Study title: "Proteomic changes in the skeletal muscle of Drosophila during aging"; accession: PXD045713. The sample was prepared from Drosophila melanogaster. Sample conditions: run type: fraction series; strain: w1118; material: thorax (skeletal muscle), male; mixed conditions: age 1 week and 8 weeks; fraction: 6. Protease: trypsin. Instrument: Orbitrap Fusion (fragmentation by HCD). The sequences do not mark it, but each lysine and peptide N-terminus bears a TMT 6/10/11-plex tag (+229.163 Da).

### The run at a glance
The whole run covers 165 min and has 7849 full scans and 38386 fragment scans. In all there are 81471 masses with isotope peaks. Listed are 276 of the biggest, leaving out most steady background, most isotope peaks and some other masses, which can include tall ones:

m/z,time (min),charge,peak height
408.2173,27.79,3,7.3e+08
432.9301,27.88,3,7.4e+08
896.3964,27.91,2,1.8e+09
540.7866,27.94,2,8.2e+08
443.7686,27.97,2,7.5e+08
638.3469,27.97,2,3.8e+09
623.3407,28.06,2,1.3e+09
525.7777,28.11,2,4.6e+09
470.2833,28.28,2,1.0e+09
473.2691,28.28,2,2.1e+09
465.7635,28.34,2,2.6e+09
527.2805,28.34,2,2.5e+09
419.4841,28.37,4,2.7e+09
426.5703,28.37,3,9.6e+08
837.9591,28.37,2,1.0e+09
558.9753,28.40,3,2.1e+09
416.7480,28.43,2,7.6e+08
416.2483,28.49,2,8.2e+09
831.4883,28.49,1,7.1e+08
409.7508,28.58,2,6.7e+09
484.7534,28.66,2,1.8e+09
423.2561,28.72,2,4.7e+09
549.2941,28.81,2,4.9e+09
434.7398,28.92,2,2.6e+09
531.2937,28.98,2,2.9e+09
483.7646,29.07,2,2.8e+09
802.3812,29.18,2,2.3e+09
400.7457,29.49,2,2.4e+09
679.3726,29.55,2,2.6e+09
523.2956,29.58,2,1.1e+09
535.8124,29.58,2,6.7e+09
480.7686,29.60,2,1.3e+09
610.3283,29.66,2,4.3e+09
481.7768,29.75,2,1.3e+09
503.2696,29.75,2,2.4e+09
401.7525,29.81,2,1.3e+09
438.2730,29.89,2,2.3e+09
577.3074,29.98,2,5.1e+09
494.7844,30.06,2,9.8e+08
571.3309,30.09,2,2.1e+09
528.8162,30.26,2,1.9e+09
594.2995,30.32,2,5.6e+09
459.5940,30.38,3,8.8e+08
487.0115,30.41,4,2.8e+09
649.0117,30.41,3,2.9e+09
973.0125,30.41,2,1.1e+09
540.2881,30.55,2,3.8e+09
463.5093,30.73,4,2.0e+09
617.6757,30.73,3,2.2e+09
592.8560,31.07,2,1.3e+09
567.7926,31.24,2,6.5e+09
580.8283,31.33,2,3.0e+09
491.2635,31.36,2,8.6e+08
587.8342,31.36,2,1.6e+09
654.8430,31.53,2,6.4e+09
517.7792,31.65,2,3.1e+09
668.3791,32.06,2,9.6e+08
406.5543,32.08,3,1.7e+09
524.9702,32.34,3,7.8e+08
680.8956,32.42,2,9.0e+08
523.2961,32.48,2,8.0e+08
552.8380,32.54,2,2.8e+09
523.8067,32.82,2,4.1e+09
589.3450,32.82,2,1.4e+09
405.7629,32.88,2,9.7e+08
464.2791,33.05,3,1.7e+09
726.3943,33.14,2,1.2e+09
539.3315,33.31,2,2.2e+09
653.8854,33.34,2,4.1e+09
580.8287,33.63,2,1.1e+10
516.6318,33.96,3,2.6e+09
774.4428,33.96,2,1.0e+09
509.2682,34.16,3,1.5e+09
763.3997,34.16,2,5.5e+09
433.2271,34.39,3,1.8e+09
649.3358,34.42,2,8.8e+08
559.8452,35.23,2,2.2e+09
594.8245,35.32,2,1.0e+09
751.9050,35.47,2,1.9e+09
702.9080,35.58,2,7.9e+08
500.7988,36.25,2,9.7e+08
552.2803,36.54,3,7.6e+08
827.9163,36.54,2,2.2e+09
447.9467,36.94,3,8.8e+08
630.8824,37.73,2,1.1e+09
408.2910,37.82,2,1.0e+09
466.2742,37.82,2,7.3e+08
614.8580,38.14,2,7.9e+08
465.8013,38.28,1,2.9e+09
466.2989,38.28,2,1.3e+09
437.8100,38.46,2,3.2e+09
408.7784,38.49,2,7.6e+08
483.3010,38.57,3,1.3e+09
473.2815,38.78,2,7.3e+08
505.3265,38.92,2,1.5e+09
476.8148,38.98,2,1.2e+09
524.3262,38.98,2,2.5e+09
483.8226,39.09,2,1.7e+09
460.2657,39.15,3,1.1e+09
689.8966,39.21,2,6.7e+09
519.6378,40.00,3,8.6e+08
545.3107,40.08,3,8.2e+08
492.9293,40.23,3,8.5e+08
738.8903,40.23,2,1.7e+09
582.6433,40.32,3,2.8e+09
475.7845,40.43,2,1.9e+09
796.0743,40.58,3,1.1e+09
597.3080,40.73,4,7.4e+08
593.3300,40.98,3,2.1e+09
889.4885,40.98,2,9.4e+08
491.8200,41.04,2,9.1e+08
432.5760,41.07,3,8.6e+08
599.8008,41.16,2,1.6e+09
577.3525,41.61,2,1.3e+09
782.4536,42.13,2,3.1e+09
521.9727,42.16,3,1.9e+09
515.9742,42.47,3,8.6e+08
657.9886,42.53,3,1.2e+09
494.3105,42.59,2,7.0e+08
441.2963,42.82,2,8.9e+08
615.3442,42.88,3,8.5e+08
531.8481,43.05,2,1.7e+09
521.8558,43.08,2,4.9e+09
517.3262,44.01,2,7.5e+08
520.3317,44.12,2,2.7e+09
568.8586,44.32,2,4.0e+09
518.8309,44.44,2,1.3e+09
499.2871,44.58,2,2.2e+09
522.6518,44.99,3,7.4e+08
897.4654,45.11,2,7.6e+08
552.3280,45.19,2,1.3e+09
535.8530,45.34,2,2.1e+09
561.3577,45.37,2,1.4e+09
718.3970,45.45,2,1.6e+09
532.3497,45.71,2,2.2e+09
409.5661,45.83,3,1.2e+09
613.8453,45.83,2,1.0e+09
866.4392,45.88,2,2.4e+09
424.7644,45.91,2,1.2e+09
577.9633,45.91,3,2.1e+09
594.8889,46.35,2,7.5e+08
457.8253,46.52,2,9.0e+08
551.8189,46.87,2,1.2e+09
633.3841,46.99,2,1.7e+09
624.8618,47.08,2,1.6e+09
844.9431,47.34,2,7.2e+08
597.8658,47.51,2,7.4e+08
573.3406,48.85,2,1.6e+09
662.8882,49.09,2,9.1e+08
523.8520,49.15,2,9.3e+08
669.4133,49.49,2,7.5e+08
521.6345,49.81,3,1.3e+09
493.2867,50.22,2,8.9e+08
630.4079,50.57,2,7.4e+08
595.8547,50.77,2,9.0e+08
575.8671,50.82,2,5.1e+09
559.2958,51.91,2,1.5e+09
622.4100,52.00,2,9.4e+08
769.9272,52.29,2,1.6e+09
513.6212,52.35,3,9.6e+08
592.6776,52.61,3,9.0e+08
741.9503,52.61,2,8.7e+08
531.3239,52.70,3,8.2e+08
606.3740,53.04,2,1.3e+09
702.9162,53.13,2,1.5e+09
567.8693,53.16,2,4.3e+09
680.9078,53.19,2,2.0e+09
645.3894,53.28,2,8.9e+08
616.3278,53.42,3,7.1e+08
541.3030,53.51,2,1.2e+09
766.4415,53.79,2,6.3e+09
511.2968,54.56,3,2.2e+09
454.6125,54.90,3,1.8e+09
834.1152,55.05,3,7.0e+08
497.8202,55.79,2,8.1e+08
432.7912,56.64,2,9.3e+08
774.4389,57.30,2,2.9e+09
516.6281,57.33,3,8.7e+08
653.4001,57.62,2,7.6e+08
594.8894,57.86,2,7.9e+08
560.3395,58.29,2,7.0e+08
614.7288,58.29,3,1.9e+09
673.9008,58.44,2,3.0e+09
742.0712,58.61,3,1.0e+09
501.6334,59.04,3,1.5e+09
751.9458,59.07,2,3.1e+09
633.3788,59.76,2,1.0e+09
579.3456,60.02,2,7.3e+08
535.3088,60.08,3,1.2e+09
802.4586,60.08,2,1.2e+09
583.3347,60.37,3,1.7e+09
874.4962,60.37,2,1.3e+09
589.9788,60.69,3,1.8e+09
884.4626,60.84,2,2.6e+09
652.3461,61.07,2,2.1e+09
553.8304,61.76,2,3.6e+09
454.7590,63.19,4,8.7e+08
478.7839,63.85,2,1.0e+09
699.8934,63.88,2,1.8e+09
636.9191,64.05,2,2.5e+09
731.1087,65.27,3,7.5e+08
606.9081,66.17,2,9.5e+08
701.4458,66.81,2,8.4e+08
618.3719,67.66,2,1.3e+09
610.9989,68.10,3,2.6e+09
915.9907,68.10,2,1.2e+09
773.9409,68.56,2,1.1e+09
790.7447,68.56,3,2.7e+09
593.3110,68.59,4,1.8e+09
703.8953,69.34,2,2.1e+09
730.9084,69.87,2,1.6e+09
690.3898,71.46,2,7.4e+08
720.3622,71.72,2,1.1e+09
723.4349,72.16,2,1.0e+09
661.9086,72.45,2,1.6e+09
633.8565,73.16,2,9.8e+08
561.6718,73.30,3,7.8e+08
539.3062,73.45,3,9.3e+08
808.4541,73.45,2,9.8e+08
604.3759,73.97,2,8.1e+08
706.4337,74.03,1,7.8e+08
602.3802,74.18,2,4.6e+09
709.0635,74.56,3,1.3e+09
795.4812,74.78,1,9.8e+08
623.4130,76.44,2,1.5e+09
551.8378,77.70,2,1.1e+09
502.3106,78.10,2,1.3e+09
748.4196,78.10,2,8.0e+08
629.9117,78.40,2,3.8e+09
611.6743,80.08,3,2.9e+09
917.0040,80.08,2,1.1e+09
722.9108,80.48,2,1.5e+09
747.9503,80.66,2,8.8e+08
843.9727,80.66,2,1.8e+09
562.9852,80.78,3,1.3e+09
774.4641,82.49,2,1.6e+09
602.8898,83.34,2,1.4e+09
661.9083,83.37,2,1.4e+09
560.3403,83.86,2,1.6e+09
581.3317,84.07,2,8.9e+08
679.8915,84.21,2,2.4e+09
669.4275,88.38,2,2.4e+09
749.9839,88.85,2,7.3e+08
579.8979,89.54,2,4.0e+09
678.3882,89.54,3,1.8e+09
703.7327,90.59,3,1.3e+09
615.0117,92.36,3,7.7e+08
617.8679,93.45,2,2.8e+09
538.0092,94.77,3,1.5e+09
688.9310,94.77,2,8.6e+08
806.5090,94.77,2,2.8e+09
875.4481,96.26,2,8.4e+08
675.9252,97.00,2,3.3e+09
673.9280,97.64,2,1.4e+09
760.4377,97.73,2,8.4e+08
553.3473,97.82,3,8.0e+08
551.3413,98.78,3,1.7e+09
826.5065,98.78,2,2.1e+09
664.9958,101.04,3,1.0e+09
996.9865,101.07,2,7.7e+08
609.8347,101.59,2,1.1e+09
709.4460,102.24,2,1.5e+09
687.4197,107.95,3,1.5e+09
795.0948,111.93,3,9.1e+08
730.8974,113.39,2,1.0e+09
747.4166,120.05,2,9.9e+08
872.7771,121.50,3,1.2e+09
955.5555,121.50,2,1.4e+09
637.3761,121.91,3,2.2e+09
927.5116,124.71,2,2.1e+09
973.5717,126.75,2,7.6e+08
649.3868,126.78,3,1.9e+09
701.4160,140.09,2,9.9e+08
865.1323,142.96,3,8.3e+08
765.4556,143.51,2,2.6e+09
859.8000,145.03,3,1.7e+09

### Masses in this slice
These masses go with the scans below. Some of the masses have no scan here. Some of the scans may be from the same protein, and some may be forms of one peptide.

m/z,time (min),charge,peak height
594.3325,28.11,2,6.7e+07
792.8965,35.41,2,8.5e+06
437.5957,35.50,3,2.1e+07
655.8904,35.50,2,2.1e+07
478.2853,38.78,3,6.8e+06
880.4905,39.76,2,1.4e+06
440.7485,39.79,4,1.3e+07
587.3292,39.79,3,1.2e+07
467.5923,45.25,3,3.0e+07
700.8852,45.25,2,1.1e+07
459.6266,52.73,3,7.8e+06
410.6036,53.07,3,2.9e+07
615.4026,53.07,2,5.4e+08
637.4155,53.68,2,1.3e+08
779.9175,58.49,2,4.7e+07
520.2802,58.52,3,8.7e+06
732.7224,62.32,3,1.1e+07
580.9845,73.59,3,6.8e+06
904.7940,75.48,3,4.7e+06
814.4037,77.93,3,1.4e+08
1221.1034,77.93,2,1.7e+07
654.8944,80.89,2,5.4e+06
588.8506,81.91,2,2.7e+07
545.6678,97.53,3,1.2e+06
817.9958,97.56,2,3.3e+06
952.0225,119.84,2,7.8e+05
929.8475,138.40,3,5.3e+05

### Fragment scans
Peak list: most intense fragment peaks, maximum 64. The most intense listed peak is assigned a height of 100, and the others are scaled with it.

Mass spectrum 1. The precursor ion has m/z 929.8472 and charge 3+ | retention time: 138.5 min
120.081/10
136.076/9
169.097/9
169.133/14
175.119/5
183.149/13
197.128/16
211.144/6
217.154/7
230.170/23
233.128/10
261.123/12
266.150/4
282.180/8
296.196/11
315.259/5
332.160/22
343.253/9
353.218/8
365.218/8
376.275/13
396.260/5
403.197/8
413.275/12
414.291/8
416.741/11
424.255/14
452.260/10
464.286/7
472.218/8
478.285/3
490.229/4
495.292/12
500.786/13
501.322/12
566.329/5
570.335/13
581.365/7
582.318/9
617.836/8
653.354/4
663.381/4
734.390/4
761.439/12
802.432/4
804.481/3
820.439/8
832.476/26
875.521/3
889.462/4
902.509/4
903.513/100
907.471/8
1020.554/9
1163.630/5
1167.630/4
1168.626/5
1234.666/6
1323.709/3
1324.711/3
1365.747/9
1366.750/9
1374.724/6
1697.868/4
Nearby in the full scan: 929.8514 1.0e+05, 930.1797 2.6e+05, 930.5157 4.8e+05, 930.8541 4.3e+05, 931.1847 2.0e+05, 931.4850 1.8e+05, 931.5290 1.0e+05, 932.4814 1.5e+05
Plausible peptides: {"TFLNDSLFVGVPINEQTIPGAIGR": "90%"}
Protein: Large proline-rich protein BAG6 (clone 2.45, B7Z0D3)
Identified fragments: imm(F) (120.08) | y1+ (175.12) | whole tag (230.17) | b2+ (478.29) | y6+ (570.34) | b5-H2O+ (802.43) | b5+ (820.44) | b6-H2O+ (889.46) | b6+ (907.47) | b7+ (1020.55) | b8+ (1167.63) | b8+ isotope (1168.63) | b10+ (1323.71) | b10+ isotope (1324.71) | y13+ (1365.75) | y13+ isotope (1366.75)

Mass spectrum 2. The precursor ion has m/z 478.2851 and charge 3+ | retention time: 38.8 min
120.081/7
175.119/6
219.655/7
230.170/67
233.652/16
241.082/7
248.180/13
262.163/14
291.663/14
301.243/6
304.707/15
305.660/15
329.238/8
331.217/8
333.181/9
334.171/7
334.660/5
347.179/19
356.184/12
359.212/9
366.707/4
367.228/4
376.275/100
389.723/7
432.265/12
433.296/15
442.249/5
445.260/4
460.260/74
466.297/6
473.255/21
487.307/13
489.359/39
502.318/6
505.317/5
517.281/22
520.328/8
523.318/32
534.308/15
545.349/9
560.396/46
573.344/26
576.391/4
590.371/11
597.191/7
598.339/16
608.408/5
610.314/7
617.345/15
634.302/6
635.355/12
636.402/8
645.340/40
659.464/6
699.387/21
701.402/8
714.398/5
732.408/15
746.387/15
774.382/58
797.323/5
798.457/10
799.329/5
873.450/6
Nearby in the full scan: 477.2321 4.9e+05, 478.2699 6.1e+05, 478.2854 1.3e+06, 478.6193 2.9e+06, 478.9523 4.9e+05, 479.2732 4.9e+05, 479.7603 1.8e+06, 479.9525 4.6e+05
Plausible peptides: {"ETGQEVAIK": "99%"}
Protein: Nuak family kinase, isoform M (Nuak, A0A6H2EG35)
Identified fragments: whole tag (230.17) | a1+ (331.22) | b1+ (359.21) | y1+ (376.28) | a2+ (432.27) | b2-H2O+ (442.25) | b2+ (460.26) | y2+ (489.36) | b3+ (517.28) | y3+ (560.40) | a4+ (617.35) | b4+ (645.34) | y4+ (659.46) | a5+ (746.39) | b5+ (774.38) | b6+ (873.45)

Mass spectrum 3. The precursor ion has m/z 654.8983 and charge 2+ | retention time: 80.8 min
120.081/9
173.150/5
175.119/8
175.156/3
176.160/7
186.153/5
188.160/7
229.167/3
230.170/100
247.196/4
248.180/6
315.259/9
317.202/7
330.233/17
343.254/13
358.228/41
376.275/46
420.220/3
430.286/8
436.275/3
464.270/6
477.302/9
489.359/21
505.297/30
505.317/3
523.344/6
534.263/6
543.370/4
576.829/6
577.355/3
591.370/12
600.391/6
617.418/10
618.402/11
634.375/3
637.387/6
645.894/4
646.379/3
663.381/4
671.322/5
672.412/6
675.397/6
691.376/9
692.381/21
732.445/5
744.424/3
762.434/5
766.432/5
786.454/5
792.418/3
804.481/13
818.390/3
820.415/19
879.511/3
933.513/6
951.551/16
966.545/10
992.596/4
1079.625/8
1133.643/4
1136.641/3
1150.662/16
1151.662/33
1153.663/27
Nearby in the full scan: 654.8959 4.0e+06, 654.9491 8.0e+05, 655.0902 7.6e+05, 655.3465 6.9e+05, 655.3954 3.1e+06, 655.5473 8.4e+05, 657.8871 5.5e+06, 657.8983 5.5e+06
Plausible peptides: {"LSLENFK": "95%"}
Protein: Zinc finger protein 277 (CG9890, Q9W1V7)
Identified fragments: imm(F) (120.08) | whole tag (230.17) | a1+ (315.26) | b1+ (343.25) | y1+ (376.28) | b2+ (430.29) | y2+ (523.34) | b3+ (543.37) | y3+ (637.39) | precursor-H2O++ (645.89) | precursor-NH3++ (646.38) | b4+ (672.41) | y4+ (766.43) | b5+ (786.45) | y5+ (879.51) | y6+ (966.55)

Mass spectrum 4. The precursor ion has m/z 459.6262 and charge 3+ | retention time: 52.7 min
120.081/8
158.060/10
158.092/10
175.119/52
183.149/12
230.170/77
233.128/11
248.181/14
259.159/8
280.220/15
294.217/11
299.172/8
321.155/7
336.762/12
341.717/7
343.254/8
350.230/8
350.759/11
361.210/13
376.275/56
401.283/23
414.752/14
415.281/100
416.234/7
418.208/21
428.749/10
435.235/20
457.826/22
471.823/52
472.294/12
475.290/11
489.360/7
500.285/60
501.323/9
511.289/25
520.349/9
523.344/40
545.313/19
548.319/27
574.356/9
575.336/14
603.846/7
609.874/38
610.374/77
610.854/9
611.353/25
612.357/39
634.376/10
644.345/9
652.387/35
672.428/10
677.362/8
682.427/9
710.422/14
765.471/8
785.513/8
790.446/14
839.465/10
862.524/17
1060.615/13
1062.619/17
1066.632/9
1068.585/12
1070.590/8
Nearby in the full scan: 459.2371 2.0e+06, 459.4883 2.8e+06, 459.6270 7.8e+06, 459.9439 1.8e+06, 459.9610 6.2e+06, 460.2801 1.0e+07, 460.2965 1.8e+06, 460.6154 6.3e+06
Plausible peptides: {"LKEM(+15.99)LIR": "40%", "LEKLM(+15.99)IR": "10%"}
The evidence is split between these peptides.
Identified fragments, assuming the first: y1-NH3+ (158.09) | y1+ (175.12) | whole tag (230.17) | b1+ (343.25) | b2++ (350.76) | y3+ (401.28) | b3++ (415.28) | y4+ (548.32) | y5+ (677.36)

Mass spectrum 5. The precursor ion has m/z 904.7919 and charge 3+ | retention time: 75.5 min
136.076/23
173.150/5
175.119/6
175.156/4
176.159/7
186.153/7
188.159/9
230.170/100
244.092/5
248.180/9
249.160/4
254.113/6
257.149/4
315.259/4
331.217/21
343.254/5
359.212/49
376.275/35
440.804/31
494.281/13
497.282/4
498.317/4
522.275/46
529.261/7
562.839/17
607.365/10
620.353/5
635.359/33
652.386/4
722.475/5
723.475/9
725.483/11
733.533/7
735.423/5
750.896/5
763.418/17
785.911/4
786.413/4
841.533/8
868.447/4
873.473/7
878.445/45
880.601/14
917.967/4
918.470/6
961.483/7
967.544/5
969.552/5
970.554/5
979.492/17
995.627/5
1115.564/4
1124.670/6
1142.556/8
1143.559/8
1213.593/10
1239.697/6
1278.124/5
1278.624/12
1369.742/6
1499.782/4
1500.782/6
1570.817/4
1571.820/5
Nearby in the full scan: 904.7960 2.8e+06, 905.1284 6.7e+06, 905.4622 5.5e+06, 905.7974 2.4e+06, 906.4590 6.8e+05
Plausible peptides: {"EYLQDTYAMEDEDFKK": "99%"}
Protein: Reticulocalbin-3 (CG9112, Q7K1W8)
Identified fragments: imm(Y) (136.08) | whole tag (230.17) | int. QD (244.09) | a1+ (331.22) | b1+ (359.21) | y1+ (376.28) | y3++ (440.80) | a2+ (494.28) | y4++ (498.32) | b2+ (522.28) | y5++ (562.84) | a3+ (607.37) | y6++ (620.35) | b3+ (635.36) | y2+ (733.53) | a4+ (735.42) | b4+ (763.42) | y9++ (785.91) | y9++ isotope (786.41) | b5+ (878.45) | y3+ (880.60) | y11++ (917.97) | y11++ isotope (918.47) | b6-H2O+ (961.48) | b6+ (979.49) | y4+ (995.63) | y5+ (1124.67) | b7+ (1142.56) | b7+ isotope (1143.56) | b8+ (1213.59) | y6+ (1239.70) | y8+ (1499.78) | y8+ isotope (1500.78) | y9+ (1570.82) | y9+ isotope (1571.82)

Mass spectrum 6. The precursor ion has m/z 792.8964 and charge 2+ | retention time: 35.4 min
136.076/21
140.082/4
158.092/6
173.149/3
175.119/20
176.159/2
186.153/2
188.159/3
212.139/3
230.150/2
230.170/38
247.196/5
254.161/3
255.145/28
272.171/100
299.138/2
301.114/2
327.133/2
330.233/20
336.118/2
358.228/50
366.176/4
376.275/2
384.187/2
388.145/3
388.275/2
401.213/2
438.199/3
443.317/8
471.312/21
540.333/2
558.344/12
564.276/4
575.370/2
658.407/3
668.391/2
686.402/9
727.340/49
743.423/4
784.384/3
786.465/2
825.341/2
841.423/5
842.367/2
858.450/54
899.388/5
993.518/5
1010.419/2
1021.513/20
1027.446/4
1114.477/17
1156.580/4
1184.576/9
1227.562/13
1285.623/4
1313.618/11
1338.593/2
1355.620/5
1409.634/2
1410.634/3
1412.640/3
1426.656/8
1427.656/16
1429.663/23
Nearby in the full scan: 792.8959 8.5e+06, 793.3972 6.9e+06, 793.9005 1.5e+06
Plausible peptides: {"QISQGDYYEPR": "99%"}
Protein: Nuak family kinase, isoform M (Nuak, A0A6H2EG35)
Identified fragments: imm(Y) (136.08) | y1-NH3+ (158.09) | y1+ (175.12) | whole tag (230.17) | y2-H2O+ (254.16) | y2-NH3+ (255.15) | y2+ (272.17) | int. YY-CO (299.14) | int. QGD (301.11) | int. YY (327.13) | a1+ (330.23) | int. GDY (336.12) | b1+ (358.23) | y3-NH3+ (384.19) | int. SQGD (388.15) | y3+ (401.21) | a2+ (443.32) | b2+ (471.31) | b3-H2O+ (540.33) | b3+ (558.34) | y4+ (564.28) | a4+ (658.41) | b4-H2O+ (668.39) | b4+ (686.40) | y5+ (727.34) | b5+ (743.42) | precursor-NH3++ (784.38) | y6-NH3+ (825.34) | b6-NH3+ (841.42) | y6+ (842.37) | b6+ (858.45) | y7+ (899.39) | a7+ (993.52) | y8-NH3+ (1010.42) | b7+ (1021.51) | y8+ (1027.45) | y9+ (1114.48) | a8+ (1156.58) | b8+ (1184.58) | y10+ (1227.56) | a9+ (1285.62) | b9+ (1313.62)

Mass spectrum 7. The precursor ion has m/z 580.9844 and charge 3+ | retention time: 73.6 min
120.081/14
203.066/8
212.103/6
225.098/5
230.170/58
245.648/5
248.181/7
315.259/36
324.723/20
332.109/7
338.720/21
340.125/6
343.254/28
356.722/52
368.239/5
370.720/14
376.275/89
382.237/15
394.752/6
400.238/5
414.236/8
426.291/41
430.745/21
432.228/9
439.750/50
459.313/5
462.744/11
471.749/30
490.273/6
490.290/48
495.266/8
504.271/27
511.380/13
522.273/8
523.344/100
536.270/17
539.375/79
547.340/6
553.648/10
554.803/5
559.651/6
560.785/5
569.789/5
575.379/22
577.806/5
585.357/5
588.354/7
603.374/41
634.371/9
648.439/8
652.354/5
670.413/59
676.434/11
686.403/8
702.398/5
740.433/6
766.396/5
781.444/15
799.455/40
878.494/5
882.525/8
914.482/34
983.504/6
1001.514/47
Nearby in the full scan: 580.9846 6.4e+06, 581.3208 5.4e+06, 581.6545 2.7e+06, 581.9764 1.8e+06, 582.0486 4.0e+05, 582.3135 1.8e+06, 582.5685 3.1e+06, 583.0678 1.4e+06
Plausible peptides: {"IM(+15.99)LHSDEFFK": "99%"}
Protein: Protein Mo25 (Mo25, P91891)
Identified fragments: imm(F) (120.08) | int. SD (203.07) | int. HS (225.10) | whole tag (230.17) | a1+ (315.26) | int. SDE (332.11) | int. HSD (340.13) | b1+ (343.25) | b4++ (370.72) | y1+ (376.28) | b5++ (414.24) | b2-CH4SO+ (426.29) | b6-H2O++ (462.74) | b6++ (471.75) | b2+ (490.29) | y2+ (523.34) | b7++ (536.27) | b3-CH4SO+ (539.38) | precursor-CH4SO+++ (559.65) | y7-H2O++ (560.79) | y7++ (569.79) | a3+ (575.38) | b3+ (603.37) | y3+ (670.41) | b4-CH4SO+ (676.43) | b4+ (740.43) | y4-H2O+ (781.44) | y4+ (799.46) | b6-CH4SO+ (878.49) | y5+ (914.48) | y6-H2O+ (983.50) | y6+ (1001.51)

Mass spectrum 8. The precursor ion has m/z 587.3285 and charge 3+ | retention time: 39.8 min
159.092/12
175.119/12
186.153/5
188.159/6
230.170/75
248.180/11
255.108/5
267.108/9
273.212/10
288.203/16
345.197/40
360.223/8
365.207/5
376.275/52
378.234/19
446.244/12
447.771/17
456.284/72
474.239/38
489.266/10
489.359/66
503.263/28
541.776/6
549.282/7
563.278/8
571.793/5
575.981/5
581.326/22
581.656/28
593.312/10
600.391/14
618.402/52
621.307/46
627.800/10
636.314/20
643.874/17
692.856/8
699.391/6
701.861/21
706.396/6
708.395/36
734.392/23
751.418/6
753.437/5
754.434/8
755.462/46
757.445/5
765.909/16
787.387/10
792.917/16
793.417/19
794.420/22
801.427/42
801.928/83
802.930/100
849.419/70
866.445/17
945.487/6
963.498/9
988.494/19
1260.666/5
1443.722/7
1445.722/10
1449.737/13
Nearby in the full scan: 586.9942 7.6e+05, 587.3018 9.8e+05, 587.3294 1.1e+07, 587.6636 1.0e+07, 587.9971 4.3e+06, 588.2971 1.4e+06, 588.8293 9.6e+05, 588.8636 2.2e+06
Plausible peptides: {"DEFIDRHELK": "99%"}
Protein: Reticulocalbin-3 (CG9112, Q7K1W8)
Identified fragments: whole tag (230.17) | int. HE (267.11) | b1+ (345.20) | y1+ (376.28) | y4++ (378.23) | a2+ (446.24) | y5-NH3++ (447.77) | y5++ (456.28) | b2+ (474.24) | y2+ (489.36) | b6++ (503.26) | b7-NH3++ (563.28) | b7++ (571.79) | precursor-H2O+++ (581.33) | precursor-NH3+++ (581.66) | a3+ (593.31) | y3-H2O+ (600.39) | y3+ (618.40) | b3+ (621.31) | b8-NH3++ (627.80) | b8++ (636.31) | y8++ (643.87) | b9++ (692.86) | y9-H2O++ (699.39) | a4+ (706.40) | y9++ (708.40) | b4+ (734.39) | y4+ (755.46) | b5+ (849.42) | b6-NH3+ (988.49)

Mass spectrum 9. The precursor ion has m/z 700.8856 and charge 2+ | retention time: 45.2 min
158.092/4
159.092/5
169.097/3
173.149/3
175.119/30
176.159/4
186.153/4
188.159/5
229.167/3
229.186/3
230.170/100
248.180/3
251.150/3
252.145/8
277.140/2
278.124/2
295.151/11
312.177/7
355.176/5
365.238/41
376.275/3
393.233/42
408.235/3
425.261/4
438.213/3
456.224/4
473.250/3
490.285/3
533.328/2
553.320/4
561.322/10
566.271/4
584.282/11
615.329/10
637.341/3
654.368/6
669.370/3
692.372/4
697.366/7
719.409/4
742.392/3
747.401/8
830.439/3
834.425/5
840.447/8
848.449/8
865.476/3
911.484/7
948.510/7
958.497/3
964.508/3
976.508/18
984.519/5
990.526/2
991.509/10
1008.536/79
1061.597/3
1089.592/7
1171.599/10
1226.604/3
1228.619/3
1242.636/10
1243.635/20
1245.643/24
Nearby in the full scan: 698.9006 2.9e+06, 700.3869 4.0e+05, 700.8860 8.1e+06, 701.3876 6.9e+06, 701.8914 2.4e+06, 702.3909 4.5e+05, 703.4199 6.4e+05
Plausible peptides: {"YPAWTQIHR": "99%"}
Protein: Gelsolin (Gel, Q07171)
Identified fragments: y1-NH3+ (158.09) | imm(W) (159.09) | int. PA (169.10) | y1+ (175.12) | whole tag (230.17) | int. IH (251.15) | y2-NH3+ (295.15) | y2+ (312.18) | int. PAW (355.18) | a1+ (365.24) | b1+ (393.23) | y3-NH3+ (408.24) | y3+ (425.26) | int. PAWT (456.22) | b2+ (490.29) | a3+ (533.33) | y4+ (553.32) | b3+ (561.32) | int. PAWTQ (584.28) | y5-NH3+ (637.34) | y5+ (654.37) | precursor-NH3++ (692.37) | int. PAWTQI (697.37) | a4+ (719.41) | b4+ (747.40) | b5-H2O+ (830.44) | y6+ (840.45) | b5+ (848.45) | y7+ (911.48) | a6+ (948.51) | b6-H2O+ (958.50) | b6+ (976.51) | y8-H2O+ (990.53) | y8-NH3+ (991.51) | y8+ (1008.54) | a7+ (1061.60) | b7+ (1089.59)

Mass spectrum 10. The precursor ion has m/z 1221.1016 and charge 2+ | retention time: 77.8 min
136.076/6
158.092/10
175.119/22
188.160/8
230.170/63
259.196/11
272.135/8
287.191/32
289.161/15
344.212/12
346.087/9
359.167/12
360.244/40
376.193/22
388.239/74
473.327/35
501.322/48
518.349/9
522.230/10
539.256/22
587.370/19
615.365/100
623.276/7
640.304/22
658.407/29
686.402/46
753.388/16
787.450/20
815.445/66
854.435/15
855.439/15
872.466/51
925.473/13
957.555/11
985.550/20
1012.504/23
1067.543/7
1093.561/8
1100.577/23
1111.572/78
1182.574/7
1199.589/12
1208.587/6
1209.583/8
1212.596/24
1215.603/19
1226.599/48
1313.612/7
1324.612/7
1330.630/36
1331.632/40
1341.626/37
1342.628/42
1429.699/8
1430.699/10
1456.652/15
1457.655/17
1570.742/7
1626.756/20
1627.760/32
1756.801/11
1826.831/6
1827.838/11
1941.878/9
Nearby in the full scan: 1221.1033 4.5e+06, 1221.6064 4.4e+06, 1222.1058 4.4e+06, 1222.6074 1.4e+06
Plausible peptides: {"GTLNAEGIDDDVSATLTYSGGR": "99%"}
Protein: Trans-1,2-dihydrobenzene-1,2-diol dehydrogenase (Dmel\CG3609, Q9VQB4)
Identified fragments: imm(Y) (136.08) | y1-NH3+ (158.09) | y1+ (175.12) | whole tag (230.17) | a1+ (259.20) | y3-NH3+ (272.14) | b1+ (287.19) | y3+ (289.16) | int. DDD (346.09) | y4-NH3+ (359.17) | a2+ (360.24) | y4+ (376.19) | b2+ (388.24) | a3+ (473.33) | b3+ (501.32) | y5-NH3+ (522.23) | y5+ (539.26) | a4+ (587.37) | b4+ (615.37) | y6-NH3+ (623.28) | y6+ (640.30) | a5+ (658.41) | b5+ (686.40) | y7+ (753.39) | a6+ (787.45) | b6+ (815.45) | y8+ (854.44) | b7-NH3+ (855.44) | b7+ (872.47) | y9+ (925.47) | a8+ (957.56) | b8+ (985.55) | y10+ (1012.50) | y11-H2O+ (1093.56) | b9+ (1100.58) | y11+ (1111.57) | y12-H2O+ (1208.59) | y12-NH3+ (1209.58) | precursor-NH3++ (1212.60) | b10+ (1215.60) | y12+ (1226.60) | b11-NH3+ (1313.61) | b11+ (1330.63) | b11+ isotope (1331.63) | y13+ (1341.63) | y13+ isotope (1342.63) | b12+ (1429.70) | b12+ isotope (1430.70) | y14+ (1456.65) | y14+ isotope (1457.66) | b14-NH3+ (1570.74) | y16+ (1626.76) | y16+ isotope (1627.76) | y18+ (1826.83) | y18+ isotope (1827.84)

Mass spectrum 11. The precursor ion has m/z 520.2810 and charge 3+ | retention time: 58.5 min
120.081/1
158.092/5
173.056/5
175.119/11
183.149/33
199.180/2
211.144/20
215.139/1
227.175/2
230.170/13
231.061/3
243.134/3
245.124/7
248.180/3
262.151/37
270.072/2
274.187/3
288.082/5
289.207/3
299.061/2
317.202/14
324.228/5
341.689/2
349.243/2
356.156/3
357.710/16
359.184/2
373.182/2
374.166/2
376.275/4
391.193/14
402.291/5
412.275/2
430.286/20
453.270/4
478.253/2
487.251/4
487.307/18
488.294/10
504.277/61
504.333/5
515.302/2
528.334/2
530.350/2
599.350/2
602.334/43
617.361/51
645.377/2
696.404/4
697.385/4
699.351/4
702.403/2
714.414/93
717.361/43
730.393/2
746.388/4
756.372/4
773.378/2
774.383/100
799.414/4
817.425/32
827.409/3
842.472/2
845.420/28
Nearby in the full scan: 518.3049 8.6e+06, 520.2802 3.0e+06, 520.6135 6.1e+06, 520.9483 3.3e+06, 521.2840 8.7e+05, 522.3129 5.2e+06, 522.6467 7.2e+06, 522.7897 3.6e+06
Plausible peptides: {"SLGDDGAPLLESR": "99%"}
Protein: Gelsolin (Gel, Q07171)
Identified fragments: y1-NH3+ (158.09) | int. GD (173.06) | y1+ (175.12) | int. PL-CO (183.15) | int. LL-CO (199.18) | int. PL (211.14) | int. LE-CO (215.14) | int. LL (227.18) | whole tag (230.17) | int. DD (231.06) | int. LE (243.13) | y2-NH3+ (245.12) | y2+ (262.15) | int. GDD (288.08) | a1+ (289.21) | b1+ (317.20) | int. PLL (324.23) | y6++ (357.71) | y3-H2O+ (373.18) | y3-NH3+ (374.17) | y3+ (391.19) | a2+ (402.29) | b2-H2O+ (412.28) | b2+ (430.29) | int. PLLE (453.27) | y4-NH3+ (487.25) | b3+ (487.31) | y4+ (504.28) | y5-H2O+ (599.35) | b4+ (602.33) | y5+ (617.36) | y6-H2O+ (696.40) | y6-NH3+ (697.39) | b5-H2O+ (699.35) | y6+ (714.41) | b5+ (717.36) | a6+ (746.39) | b6-H2O+ (756.37) | b6+ (774.38) | a7+ (817.43) | b7-H2O+ (827.41) | y8+ (842.47) | b7+ (845.42)

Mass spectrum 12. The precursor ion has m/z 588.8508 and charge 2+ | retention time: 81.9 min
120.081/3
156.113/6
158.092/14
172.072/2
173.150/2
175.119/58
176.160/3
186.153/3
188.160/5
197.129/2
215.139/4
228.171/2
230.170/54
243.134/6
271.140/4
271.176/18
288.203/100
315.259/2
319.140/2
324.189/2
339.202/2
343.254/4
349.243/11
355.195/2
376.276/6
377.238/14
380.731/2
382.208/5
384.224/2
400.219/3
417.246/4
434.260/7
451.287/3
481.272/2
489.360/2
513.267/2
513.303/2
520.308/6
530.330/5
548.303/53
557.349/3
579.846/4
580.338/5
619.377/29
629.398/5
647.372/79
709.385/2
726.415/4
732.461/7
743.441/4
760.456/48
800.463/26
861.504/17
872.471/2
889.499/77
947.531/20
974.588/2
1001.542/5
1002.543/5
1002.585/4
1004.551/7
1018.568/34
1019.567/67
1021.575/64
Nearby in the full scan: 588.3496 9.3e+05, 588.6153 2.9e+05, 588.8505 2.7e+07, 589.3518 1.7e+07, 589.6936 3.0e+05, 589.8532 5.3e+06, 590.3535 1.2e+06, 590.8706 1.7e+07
Plausible peptides: {"FGNVLELR": "99%"}
Protein: Rasputin (rin, Q9NH72)
Identified fragments: imm(F) (120.08) | y1-NH3+ (158.09) | int. GN (172.07) | y1+ (175.12) | int. LE-CO (215.14) | whole tag (230.17) | int. LE (243.13) | int. GNV (271.14) | y2-NH3+ (271.18) | y2+ (288.20) | a1+ (349.24) | b1+ (377.24) | int. GNVL (384.22) | y3-NH3+ (400.22) | y3+ (417.25) | b2+ (434.26) | y4-NH3+ (513.30) | a3+ (520.31) | y4+ (530.33) | b3+ (548.30) | precursor-H2O++ (579.85) | precursor-NH3++ (580.34) | a4+ (619.38) | y5+ (629.40) | b4+ (647.37) | y6-NH3+ (726.42) | a5+ (732.46) | y6+ (743.44) | b5+ (760.46) | y7+ (800.46) | a6+ (861.50) | b6-NH3+ (872.47) | b6+ (889.50) | a7+ (974.59) | b7+ (1002.59)

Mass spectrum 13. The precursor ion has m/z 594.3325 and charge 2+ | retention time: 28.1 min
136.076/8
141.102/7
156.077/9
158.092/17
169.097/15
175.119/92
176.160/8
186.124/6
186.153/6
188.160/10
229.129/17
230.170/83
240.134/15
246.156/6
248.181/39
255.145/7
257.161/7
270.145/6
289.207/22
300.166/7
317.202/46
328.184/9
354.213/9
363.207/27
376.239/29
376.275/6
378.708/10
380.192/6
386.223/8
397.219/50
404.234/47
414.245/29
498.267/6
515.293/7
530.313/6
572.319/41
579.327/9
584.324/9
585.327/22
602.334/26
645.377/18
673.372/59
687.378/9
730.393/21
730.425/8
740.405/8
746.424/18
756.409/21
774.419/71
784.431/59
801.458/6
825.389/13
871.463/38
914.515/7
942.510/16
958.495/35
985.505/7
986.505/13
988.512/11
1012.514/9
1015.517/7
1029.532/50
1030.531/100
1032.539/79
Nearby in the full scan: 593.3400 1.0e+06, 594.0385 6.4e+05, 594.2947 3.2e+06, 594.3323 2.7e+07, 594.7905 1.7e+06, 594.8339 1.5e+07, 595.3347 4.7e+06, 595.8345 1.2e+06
Plausible peptides: {"SSEPQIAAR": "30%", "SSPEQIAAR": "30%"}
The peaks leave doubt about the order of one residue pair.
Protein: LD43457p (CG12183, Q7K4E0), if the peptide is right
Identified fragments, assuming the first: y1-NH3+ (158.09) | y1+ (175.12) | y2-NH3+ (229.13) | whole tag (230.17) | y2+ (246.16) | a1+ (289.21) | y3-NH3+ (300.17) | b1+ (317.20) | a2+ (376.24) | b2-H2O+ (386.22) | b2+ (404.23) | precursor-H2O++ (585.33) | y7+ (784.43) | b6+ (871.46) | a7+ (914.52) | b7+ (942.51)

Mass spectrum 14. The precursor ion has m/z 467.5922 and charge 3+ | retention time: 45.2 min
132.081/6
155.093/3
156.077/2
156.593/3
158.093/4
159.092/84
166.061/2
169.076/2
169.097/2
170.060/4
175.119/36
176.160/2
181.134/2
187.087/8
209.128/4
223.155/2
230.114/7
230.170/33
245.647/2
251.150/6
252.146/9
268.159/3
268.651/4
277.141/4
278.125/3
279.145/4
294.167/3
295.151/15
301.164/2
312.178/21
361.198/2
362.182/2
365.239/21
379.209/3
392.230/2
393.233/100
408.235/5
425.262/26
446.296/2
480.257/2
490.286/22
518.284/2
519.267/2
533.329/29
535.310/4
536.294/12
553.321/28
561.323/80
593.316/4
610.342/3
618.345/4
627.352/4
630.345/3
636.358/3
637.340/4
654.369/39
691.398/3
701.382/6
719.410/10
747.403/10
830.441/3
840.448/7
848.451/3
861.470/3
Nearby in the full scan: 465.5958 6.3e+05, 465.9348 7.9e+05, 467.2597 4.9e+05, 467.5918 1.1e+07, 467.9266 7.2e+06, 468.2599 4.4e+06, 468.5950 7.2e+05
The same neutral mass as scan 9, in a different charge state and at about the same time. The peaks in common include scan 9's b4+, b5+, y1+, y2+, y3+, y4+, y5+ and y6+.
Plausible peptides: {"YPAWTQIHR": "99%"}
Protein: Gelsolin (Gel, Q07171)
Identified fragments: y2++ (156.59) | y1-NH3+ (158.09) | imm(W) (159.09) | int. PA (169.10) | y1+ (175.12) | int. IH-CO (223.16) | int. TQ (230.11) | whole tag (230.17) | int. IH (251.15) | y4-NH3++ (268.65) | y2-H2O+ (294.17) | y2-NH3+ (295.15) | y2+ (312.18) | a1+ (365.24) | int. QIH (379.21) | b1+ (393.23) | y3-NH3+ (408.24) | y3+ (425.26) | int. TQIH (480.26) | b2+ (490.29) | a3+ (533.33) | y4-H2O+ (535.31) | y4-NH3+ (536.29) | y4+ (553.32) | b3+ (561.32) | y5-H2O+ (636.36) | y5-NH3+ (637.34) | y5+ (654.37) | a4+ (719.41) | b4+ (747.40) | b5-H2O+ (830.44) | y6+ (840.45) | b5+ (848.45)

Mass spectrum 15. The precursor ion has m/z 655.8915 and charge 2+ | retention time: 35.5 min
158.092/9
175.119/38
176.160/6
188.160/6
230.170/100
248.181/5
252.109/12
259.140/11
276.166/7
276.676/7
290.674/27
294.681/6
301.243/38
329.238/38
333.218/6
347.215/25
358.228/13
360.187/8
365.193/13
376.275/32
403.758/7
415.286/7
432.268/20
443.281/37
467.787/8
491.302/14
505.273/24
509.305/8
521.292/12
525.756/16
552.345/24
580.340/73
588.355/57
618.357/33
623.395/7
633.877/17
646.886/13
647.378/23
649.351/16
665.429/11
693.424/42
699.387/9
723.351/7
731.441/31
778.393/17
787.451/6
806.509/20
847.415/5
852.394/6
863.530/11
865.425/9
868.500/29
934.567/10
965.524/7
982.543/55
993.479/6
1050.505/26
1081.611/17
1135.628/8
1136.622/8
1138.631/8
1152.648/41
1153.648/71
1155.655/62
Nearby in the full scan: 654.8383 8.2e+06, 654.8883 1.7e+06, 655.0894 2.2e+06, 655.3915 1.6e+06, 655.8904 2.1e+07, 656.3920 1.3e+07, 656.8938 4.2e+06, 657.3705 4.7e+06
Plausible peptides: {"VNHLIGATTR": "99%"}
Protein: GEO09635p1 (Dmel\CG13315, Q9VSU3)
Identified fragments: y1-NH3+ (158.09) | y1+ (175.12) | whole tag (230.17) | int. NH (252.11) | y2-NH3+ (259.14) | y2+ (276.17) | a1+ (301.24) | b1+ (329.24) | y3-NH3+ (360.19) | int. NHL (365.19) | b5++ (403.76) | a2+ (415.29) | b6++ (432.27) | b2+ (443.28) | b7++ (467.79) | y5+ (505.27) | b8-H2O++ (509.31) | a3+ (552.35) | b3+ (580.34) | y6+ (618.36) | precursor-H2O++ (646.89) | precursor-NH3++ (647.38) | a4+ (665.43) | b4+ (693.42) | y7+ (731.44) | b5+ (806.51) | b6+ (863.53) | y8+ (868.50) | b7+ (934.57) | y9-NH3+ (965.52) | y9+ (982.54)

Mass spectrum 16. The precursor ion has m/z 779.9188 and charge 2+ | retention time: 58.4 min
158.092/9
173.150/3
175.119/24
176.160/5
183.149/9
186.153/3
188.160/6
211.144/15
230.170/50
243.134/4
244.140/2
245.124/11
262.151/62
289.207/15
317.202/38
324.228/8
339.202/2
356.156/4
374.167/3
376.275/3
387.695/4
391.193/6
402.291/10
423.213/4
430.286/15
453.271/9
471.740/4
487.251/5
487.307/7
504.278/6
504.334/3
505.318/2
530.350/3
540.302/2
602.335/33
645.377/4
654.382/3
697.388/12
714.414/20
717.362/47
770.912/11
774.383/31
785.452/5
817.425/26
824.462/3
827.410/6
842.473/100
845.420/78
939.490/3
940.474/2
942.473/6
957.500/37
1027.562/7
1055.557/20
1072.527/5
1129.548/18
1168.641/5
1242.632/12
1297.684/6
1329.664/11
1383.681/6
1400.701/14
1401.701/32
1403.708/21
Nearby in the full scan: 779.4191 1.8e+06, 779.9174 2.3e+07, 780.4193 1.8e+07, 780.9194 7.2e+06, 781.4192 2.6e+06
Same neutral mass as scan 11, in a different charge state and at about the same time. Shared peaks include scan 11's b6+, b7+, y1+, y2+, y3+, y4+, y6+ and y8+.
Plausible peptides: {"SLGDDGAPLLESR": "99%"}
Protein: Gelsolin (Gel, Q07171)
Identified fragments: y1-NH3+ (158.09) | y1+ (175.12) | int. PL-CO (183.15) | int. PL (211.14) | whole tag (230.17) | int. LE (243.13) | y2-H2O+ (244.14) | y2-NH3+ (245.12) | y2+ (262.15) | a1+ (289.21) | b1+ (317.20) | int. PLL (324.23) | int. GAPL (339.20) | y3-NH3+ (374.17) | y3+ (391.19) | a2+ (402.29) | b2+ (430.29) | int. PLLE (453.27) | y4-NH3+ (487.25) | b3+ (487.31) | y4+ (504.28) | int. PLLES (540.30) | b4+ (602.34) | y6-NH3+ (697.39) | y6+ (714.41) | b5+ (717.36) | precursor-H2O++ (770.91) | b6+ (774.38) | y7+ (785.45) | a7+ (817.43) | y8-H2O+ (824.46) | b7-H2O+ (827.41) | y8+ (842.47) | b7+ (845.42) | y9-H2O+ (939.49) | y9-NH3+ (940.47) | b8+ (942.47) | y9+ (957.50) | a9+ (1027.56) | b9+ (1055.56) | y10+ (1072.53) | y11+ (1129.55) | b10+ (1168.64) | y12+ (1242.63) | b11+ (1297.68)

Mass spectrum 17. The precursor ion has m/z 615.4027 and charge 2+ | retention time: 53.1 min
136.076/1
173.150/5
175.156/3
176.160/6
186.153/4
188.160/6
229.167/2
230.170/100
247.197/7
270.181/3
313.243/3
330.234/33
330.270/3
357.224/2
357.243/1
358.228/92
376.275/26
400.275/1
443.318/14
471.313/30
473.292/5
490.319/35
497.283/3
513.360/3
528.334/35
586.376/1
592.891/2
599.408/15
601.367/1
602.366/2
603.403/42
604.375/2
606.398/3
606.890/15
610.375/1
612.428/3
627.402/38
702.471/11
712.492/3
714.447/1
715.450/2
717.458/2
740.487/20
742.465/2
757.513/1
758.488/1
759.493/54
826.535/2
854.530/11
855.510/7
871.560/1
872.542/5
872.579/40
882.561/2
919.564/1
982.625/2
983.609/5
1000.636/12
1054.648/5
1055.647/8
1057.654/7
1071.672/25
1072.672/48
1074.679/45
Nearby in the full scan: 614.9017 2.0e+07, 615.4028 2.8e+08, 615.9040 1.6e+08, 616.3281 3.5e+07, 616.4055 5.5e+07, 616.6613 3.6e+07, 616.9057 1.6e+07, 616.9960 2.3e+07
Plausible peptides: {"QIGVLNK": "99%"}
Protein: Trans-1,2-dihydrobenzene-1,2-diol dehydrogenase (Dmel\CG3609, Q9VQB4)
Identified fragments: whole tag (230.17) | int. IGV (270.18) | a1+ (330.23) | b1+ (358.23) | y1+ (376.28) | a2+ (443.32) | b2+ (471.31) | y2-NH3+ (473.29) | y2+ (490.32) | b3+ (528.33) | y3-NH3+ (586.38) | a4+ (599.41) | y3+ (603.40) | precursor-H2O++ (606.40) | precursor-NH3++ (606.89) | b4-NH3+ (610.38) | b4+ (627.40) | y4+ (702.47) | a5+ (712.49) | b5+ (740.49) | y5-NH3+ (742.47) | y5+ (759.49) | a6+ (826.54) | b6+ (854.53) | y6+ (872.58)

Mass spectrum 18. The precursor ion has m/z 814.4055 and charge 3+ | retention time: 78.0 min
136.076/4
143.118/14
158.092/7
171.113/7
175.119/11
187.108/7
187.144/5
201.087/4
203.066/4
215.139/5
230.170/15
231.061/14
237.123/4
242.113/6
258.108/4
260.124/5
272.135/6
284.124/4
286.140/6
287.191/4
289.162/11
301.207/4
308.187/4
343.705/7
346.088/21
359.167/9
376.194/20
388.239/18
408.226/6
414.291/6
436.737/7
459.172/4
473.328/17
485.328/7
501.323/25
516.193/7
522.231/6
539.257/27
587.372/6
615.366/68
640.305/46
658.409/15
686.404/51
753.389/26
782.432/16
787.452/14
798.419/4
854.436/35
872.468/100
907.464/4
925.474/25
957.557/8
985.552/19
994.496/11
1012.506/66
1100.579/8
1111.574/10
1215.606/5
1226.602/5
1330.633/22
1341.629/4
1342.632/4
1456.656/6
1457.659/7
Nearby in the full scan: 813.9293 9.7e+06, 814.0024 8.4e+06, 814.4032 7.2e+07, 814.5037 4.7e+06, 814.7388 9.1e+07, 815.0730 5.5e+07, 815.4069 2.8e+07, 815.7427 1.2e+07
Same neutral mass as scan 10, in a different charge state and at about the same time. The peaks in common include that scan's y7+, y8+, y9+, y10+, y11+, y12+, y13+ and y14+.
Plausible peptides: {"GTLNAEGIDDDVSATLTYSGGR": "99%"}
Protein: Trans-1,2-dihydrobenzene-1,2-diol dehydrogenase (Dmel\CG3609, Q9VQB4)
Identified fragments: imm(Y) (136.08) | int. GI-CO (143.12) | y1-NH3+ (158.09) | int. GI (171.11) | y1+ (175.12) | int. VS (187.11) | int. TL-CO (187.14) | int. AE (201.09) | int. DD-CO (203.07) | int. TL (215.14) | whole tag (230.17) | int. DD (231.06) | int. SAT-H2O (242.11) | int. AEG (258.11) | int. SAT (260.12) | y3-NH3+ (272.14) | int. GID (286.14) | b1+ (287.19) | y3+ (289.16) | int. DDD (346.09) | y4-NH3+ (359.17) | y4+ (376.19) | b2+ (388.24) | int. IDDD (459.17) | a3+ (473.33) | b3+ (501.32) | y5-NH3+ (522.23) | y5+ (539.26) | a4+ (587.37) | b4+ (615.37) | y6+ (640.31) | a5+ (658.41) | b5+ (686.40) | y7+ (753.39) | b6-NH3+ (798.42) | y8+ (854.44) | b7+ (872.47) | y9-H2O+ (907.46) | y9+ (925.47) | a8+ (957.56) | b8+ (985.55) | y10-H2O+ (994.50) | y10+ (1012.51) | b9+ (1100.58) | y11+ (1111.57) | b10+ (1215.61) | y12+ (1226.60) | b11+ (1330.63) | y13+ (1341.63) | y13+ isotope (1342.63) | y14+ (1456.66) | y14+ isotope (1457.66)

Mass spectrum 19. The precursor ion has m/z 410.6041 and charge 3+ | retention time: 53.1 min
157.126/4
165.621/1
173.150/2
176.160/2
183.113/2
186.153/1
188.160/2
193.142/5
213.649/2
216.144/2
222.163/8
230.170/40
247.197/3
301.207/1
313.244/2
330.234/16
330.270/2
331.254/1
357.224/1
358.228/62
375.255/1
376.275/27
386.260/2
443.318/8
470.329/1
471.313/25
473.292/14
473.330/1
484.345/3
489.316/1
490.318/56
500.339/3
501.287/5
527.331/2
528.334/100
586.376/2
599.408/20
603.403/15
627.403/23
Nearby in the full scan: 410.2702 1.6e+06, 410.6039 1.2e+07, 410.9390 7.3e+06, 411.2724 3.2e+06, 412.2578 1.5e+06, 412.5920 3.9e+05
Same neutral mass as scan 17, at another charge and at about the same time. The peaks in common include that scan's b1+, b2+, b3+, b4+, y1+, y2+ and y3+.
Plausible peptides: {"QIGVLNK": "99%"}
Protein: Trans-1,2-dihydrobenzene-1,2-diol dehydrogenase (Dmel\CG3609, Q9VQB4)
Identified fragments: whole tag (230.17) | a1+ (330.23) | b1+ (358.23) | y1+ (376.28) | a2+ (443.32) | b2+ (471.31) | y2-NH3+ (473.29) | y2+ (490.32) | a3+ (500.34) | b3+ (528.33) | y3-NH3+ (586.38) | a4+ (599.41) | y3+ (603.40) | b4+ (627.40)

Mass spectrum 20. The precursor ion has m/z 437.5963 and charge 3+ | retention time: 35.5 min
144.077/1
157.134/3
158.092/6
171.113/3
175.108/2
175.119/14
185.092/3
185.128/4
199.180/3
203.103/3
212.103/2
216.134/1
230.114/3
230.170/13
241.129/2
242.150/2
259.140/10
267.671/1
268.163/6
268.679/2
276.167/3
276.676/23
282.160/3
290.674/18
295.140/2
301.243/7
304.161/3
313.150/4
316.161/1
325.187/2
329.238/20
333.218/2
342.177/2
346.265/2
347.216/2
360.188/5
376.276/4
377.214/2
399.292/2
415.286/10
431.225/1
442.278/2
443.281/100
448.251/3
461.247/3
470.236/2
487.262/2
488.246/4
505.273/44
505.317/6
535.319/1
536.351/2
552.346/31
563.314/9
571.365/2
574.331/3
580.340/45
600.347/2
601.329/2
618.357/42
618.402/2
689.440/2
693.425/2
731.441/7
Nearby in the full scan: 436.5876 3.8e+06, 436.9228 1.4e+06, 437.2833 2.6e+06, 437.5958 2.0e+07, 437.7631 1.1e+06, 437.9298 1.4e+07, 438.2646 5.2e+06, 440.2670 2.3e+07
The same neutral mass as scan 15, in a different charge state and at about the same time. Recurring here: scan 15's b2+, b3+, b4+, y1+, y2+, y5+, y6+ and y7+.
Plausible peptides: {"VNHLIGATTR": "99%"}
Protein: GEO09635p1 (Dmel\CG13315, Q9VSU3)
Identified fragments: y1-NH3+ (158.09) | int. IG (171.11) | int. TT-CO (175.11) | y1+ (175.12) | int. TT-H2O (185.09) | int. TT (203.10) | int. GAT-H2O (212.10) | int. GAT (230.11) | whole tag (230.17) | int. IGA (242.15) | y2-NH3+ (259.14) | y2+ (276.17) | b3-NH3++ (282.16) | b3++ (290.67) | a1+ (301.24) | b1+ (329.24) | b4++ (347.22) | y3-NH3+ (360.19) | y3+ (377.21) | a2+ (415.29) | y4-NH3+ (431.23) | b2+ (443.28) | y4+ (448.25) | y5-H2O+ (487.26) | y5-NH3+ (488.25) | y5+ (505.27) | a3+ (552.35) | b3-NH3+ (563.31) | b3+ (580.34) | y6-H2O+ (600.35) | y6-NH3+ (601.33) | y6+ (618.36) | b4+ (693.43) | y7+ (731.44)

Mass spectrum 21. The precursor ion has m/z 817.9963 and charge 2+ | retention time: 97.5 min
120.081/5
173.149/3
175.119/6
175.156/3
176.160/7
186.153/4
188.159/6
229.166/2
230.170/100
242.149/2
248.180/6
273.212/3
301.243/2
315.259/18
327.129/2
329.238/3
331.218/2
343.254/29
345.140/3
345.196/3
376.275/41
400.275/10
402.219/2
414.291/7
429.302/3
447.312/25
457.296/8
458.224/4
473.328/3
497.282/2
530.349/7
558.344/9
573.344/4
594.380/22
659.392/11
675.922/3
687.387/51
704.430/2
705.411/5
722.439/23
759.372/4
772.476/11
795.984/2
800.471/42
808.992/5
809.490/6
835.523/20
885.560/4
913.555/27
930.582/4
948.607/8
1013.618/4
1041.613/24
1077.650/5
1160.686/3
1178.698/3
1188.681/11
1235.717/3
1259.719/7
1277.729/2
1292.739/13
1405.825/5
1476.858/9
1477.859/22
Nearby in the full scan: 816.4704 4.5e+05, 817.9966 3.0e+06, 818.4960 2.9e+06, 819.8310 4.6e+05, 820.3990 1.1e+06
Plausible peptides: {"LGGTEIIQFAK": "99%"}
Protein: Dolichol-phosphate mannosyltransferase subunit 1 (Dpm1, Q9VIU7)
Identified fragments: imm(F) (120.08) | whole tag (230.17) | int. IQ (242.15) | a1+ (315.26) | b1+ (343.25) | int. GGTE (345.14) | y1+ (376.28) | b2+ (400.28) | a3+ (429.30) | y2+ (447.31) | b3+ (457.30) | a4+ (530.35) | b4+ (558.34) | y3+ (594.38) | a5+ (659.39) | b5+ (687.39) | y4-H2O+ (704.43) | y4-NH3+ (705.41) | y4+ (722.44) | a6+ (772.48) | b6+ (800.47) | precursor-H2O++ (808.99) | precursor-NH3++ (809.49) | y5+ (835.52) | a7+ (885.56) | b7+ (913.56) | y6+ (948.61) | a8+ (1013.62) | b8+ (1041.61) | y7+ (1077.65) | y8-H2O+ (1160.69) | y8+ (1178.70) | b9+ (1188.68) | y9+ (1235.72) | b10+ (1259.72) | y10+ (1292.74)

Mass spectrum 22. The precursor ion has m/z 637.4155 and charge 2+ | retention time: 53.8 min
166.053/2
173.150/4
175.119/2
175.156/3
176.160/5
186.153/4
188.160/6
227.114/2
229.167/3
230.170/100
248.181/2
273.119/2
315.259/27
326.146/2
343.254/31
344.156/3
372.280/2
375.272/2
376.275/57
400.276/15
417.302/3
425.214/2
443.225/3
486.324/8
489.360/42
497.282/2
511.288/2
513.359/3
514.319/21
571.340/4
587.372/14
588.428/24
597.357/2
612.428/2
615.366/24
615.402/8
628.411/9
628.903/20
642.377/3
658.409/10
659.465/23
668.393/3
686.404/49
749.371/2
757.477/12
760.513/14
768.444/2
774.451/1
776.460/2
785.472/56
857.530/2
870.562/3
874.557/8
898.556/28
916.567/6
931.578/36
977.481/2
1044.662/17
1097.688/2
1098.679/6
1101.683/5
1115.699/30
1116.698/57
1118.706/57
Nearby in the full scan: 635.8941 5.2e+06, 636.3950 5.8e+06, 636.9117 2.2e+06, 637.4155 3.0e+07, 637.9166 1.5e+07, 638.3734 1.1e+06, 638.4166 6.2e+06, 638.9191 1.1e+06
Plausible peptides: {"LGNTAVIK": "99%"}
Protein: Trans-1,2-dihydrobenzene-1,2-diol dehydrogenase (Dmel\CG3609, Q9VQB4)
Identified fragments: whole tag (230.17) | int. GNT (273.12) | a1+ (315.26) | b1+ (343.25) | int. GNTA (344.16) | a2+ (372.28) | y1+ (376.28) | b2+ (400.28) | a3+ (486.32) | y2+ (489.36) | b3+ (514.32) | a4+ (587.37) | y3+ (588.43) | b4-H2O+ (597.36) | b4+ (615.37) | precursor-H2O++ (628.41) | precursor-NH3++ (628.90) | a5+ (658.41) | y4+ (659.47) | b5-H2O+ (668.39) | b5+ (686.40) | a6+ (757.48) | y5+ (760.51) | b6-NH3+ (768.44) | b6+ (785.47) | y6-NH3+ (857.53) | a7+ (870.56) | y6+ (874.56) | b7+ (898.56) | y7+ (931.58)

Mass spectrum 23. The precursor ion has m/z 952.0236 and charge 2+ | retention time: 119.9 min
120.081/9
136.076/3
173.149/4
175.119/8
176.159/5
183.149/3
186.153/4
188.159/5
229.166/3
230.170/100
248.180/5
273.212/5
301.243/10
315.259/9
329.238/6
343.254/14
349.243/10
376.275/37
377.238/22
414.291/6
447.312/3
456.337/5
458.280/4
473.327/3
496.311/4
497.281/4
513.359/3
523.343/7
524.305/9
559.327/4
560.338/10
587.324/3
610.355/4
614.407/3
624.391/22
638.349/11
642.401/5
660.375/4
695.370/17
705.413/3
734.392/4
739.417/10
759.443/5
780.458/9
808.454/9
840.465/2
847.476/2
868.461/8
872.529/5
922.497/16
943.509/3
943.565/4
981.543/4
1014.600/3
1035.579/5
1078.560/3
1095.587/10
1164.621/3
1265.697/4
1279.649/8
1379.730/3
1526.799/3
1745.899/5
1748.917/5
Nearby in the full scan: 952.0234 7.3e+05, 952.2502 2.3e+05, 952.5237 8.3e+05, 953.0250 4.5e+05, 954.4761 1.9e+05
Plausible peptides: {"FFNGINIEDTFK": "99%"}
Protein: Accessory gland protein Acp76A (Acp76A, Q9VVW1)
Identified fragments: imm(F) (120.08) | whole tag (230.17) | a1+ (349.24) | y1+ (376.28) | b1+ (377.24) | a2+ (496.31) | y2+ (523.34) | b2+ (524.31) | a3+ (610.36) | y3+ (624.39) | b3+ (638.35) | b4+ (695.37) | y4+ (739.42) | a5+ (780.46) | b5+ (808.45) | y5+ (868.46) | b6+ (922.50) | precursor-NH3++ (943.51) | y6+ (981.54) | b7+ (1035.58) | y7-NH3+ (1078.56) | y7+ (1095.59) | b8+ (1164.62) | y9+ (1265.70) | b9+ (1279.65) | y10+ (1379.73) | y11+ (1526.80)

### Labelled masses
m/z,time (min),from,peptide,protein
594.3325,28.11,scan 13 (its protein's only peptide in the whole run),SSEPQIAAR (only a guess),"LD43457p (Q7K4E0), if the peptide is right (rests on one peptide)"
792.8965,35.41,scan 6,QISQGDYYEPR,Nuak
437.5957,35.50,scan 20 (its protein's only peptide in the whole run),VNHLIGATTR,GEO09635p1 (Q9VSU3) (rests on one peptide)
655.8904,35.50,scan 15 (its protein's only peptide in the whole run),VNHLIGATTR,GEO09635p1 (Q9VSU3) (rests on one peptide)
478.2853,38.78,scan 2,ETGQEVAIK,Nuak
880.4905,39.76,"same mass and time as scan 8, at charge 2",DEFIDRHELK,Reticulocalbin-3 (Q7K1W8)
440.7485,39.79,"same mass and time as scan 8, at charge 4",DEFIDRHELK,Reticulocalbin-3 (Q7K1W8)
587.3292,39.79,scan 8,DEFIDRHELK,Reticulocalbin-3 (Q7K1W8)
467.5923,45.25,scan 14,YPAWTQIHR,Gel
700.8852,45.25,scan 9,YPAWTQIHR,Gel
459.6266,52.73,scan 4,LKEM(+15.99)LIR (only a guess),-
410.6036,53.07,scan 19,QIGVLNK,"Trans-1,2-dihydrobenzene-1,2-diol dehydrogenase (Q9VQB4)"
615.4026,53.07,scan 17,QIGVLNK,"Trans-1,2-dihydrobenzene-1,2-diol dehydrogenase (Q9VQB4)"
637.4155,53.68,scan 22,LGNTAVIK,"Trans-1,2-dihydrobenzene-1,2-diol dehydrogenase (Q9VQB4)"
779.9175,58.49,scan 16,SLGDDGAPLLESR,Gel
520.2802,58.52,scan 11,SLGDDGAPLLESR,Gel
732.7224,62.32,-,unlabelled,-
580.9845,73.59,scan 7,IM(+15.99)LHSDEFFK,Mo25
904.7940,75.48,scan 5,EYLQDTYAMEDEDFKK,Reticulocalbin-3 (Q7K1W8)
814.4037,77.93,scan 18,GTLNAEGIDDDVSATLTYSGGR,"Trans-1,2-dihydrobenzene-1,2-diol dehydrogenase (Q9VQB4)"
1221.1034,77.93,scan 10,GTLNAEGIDDDVSATLTYSGGR,"Trans-1,2-dihydrobenzene-1,2-diol dehydrogenase (Q9VQB4)"
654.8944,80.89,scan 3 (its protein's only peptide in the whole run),LSLENFK,CG9890 (rests on one peptide)
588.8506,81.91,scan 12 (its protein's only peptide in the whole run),FGNVLELR,rin (rests on one peptide)
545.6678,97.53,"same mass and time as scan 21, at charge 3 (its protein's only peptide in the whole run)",LGGTEIIQFAK,Dpm1 (rests on one peptide)
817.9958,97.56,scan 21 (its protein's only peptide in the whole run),LGGTEIIQFAK,Dpm1 (rests on one peptide)
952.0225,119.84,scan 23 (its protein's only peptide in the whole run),FFNGINIEDTFK,Acp76A (rests on one peptide)
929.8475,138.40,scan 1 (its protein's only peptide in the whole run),TFLNDSLFVGVPINEQTIPGAIGR,clone 2.45 (rests on one peptide)

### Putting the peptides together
- Scans 2 and 6: 2 peptides of Nuak family kinase, isoform M (Nuak, A0A6H2EG35). These scans cover residues 91-99 and 279-289 of its 2803 residues.
- Scans 5 and 8: 2 peptides of Reticulocalbin-3 (CG9112, Q7K1W8). These scans cover residues 107-116 and 150-165 of its 342 residues.
- Scans 9, 11, 14 and 16: 2 peptides of Gelsolin (Gel, Q07171). These scans cover residues 380-388 and 665-677 of its 798 residues.
- Scans 10, 17, 18, 19 and 22: 3 peptides of Trans-1,2-dihydrobenzene-1,2-diol dehydrogenase (Dmel\CG3609, Q9VQB4). These scans cover residues 202-223, 235-242 and 325-331 of its 335 residues.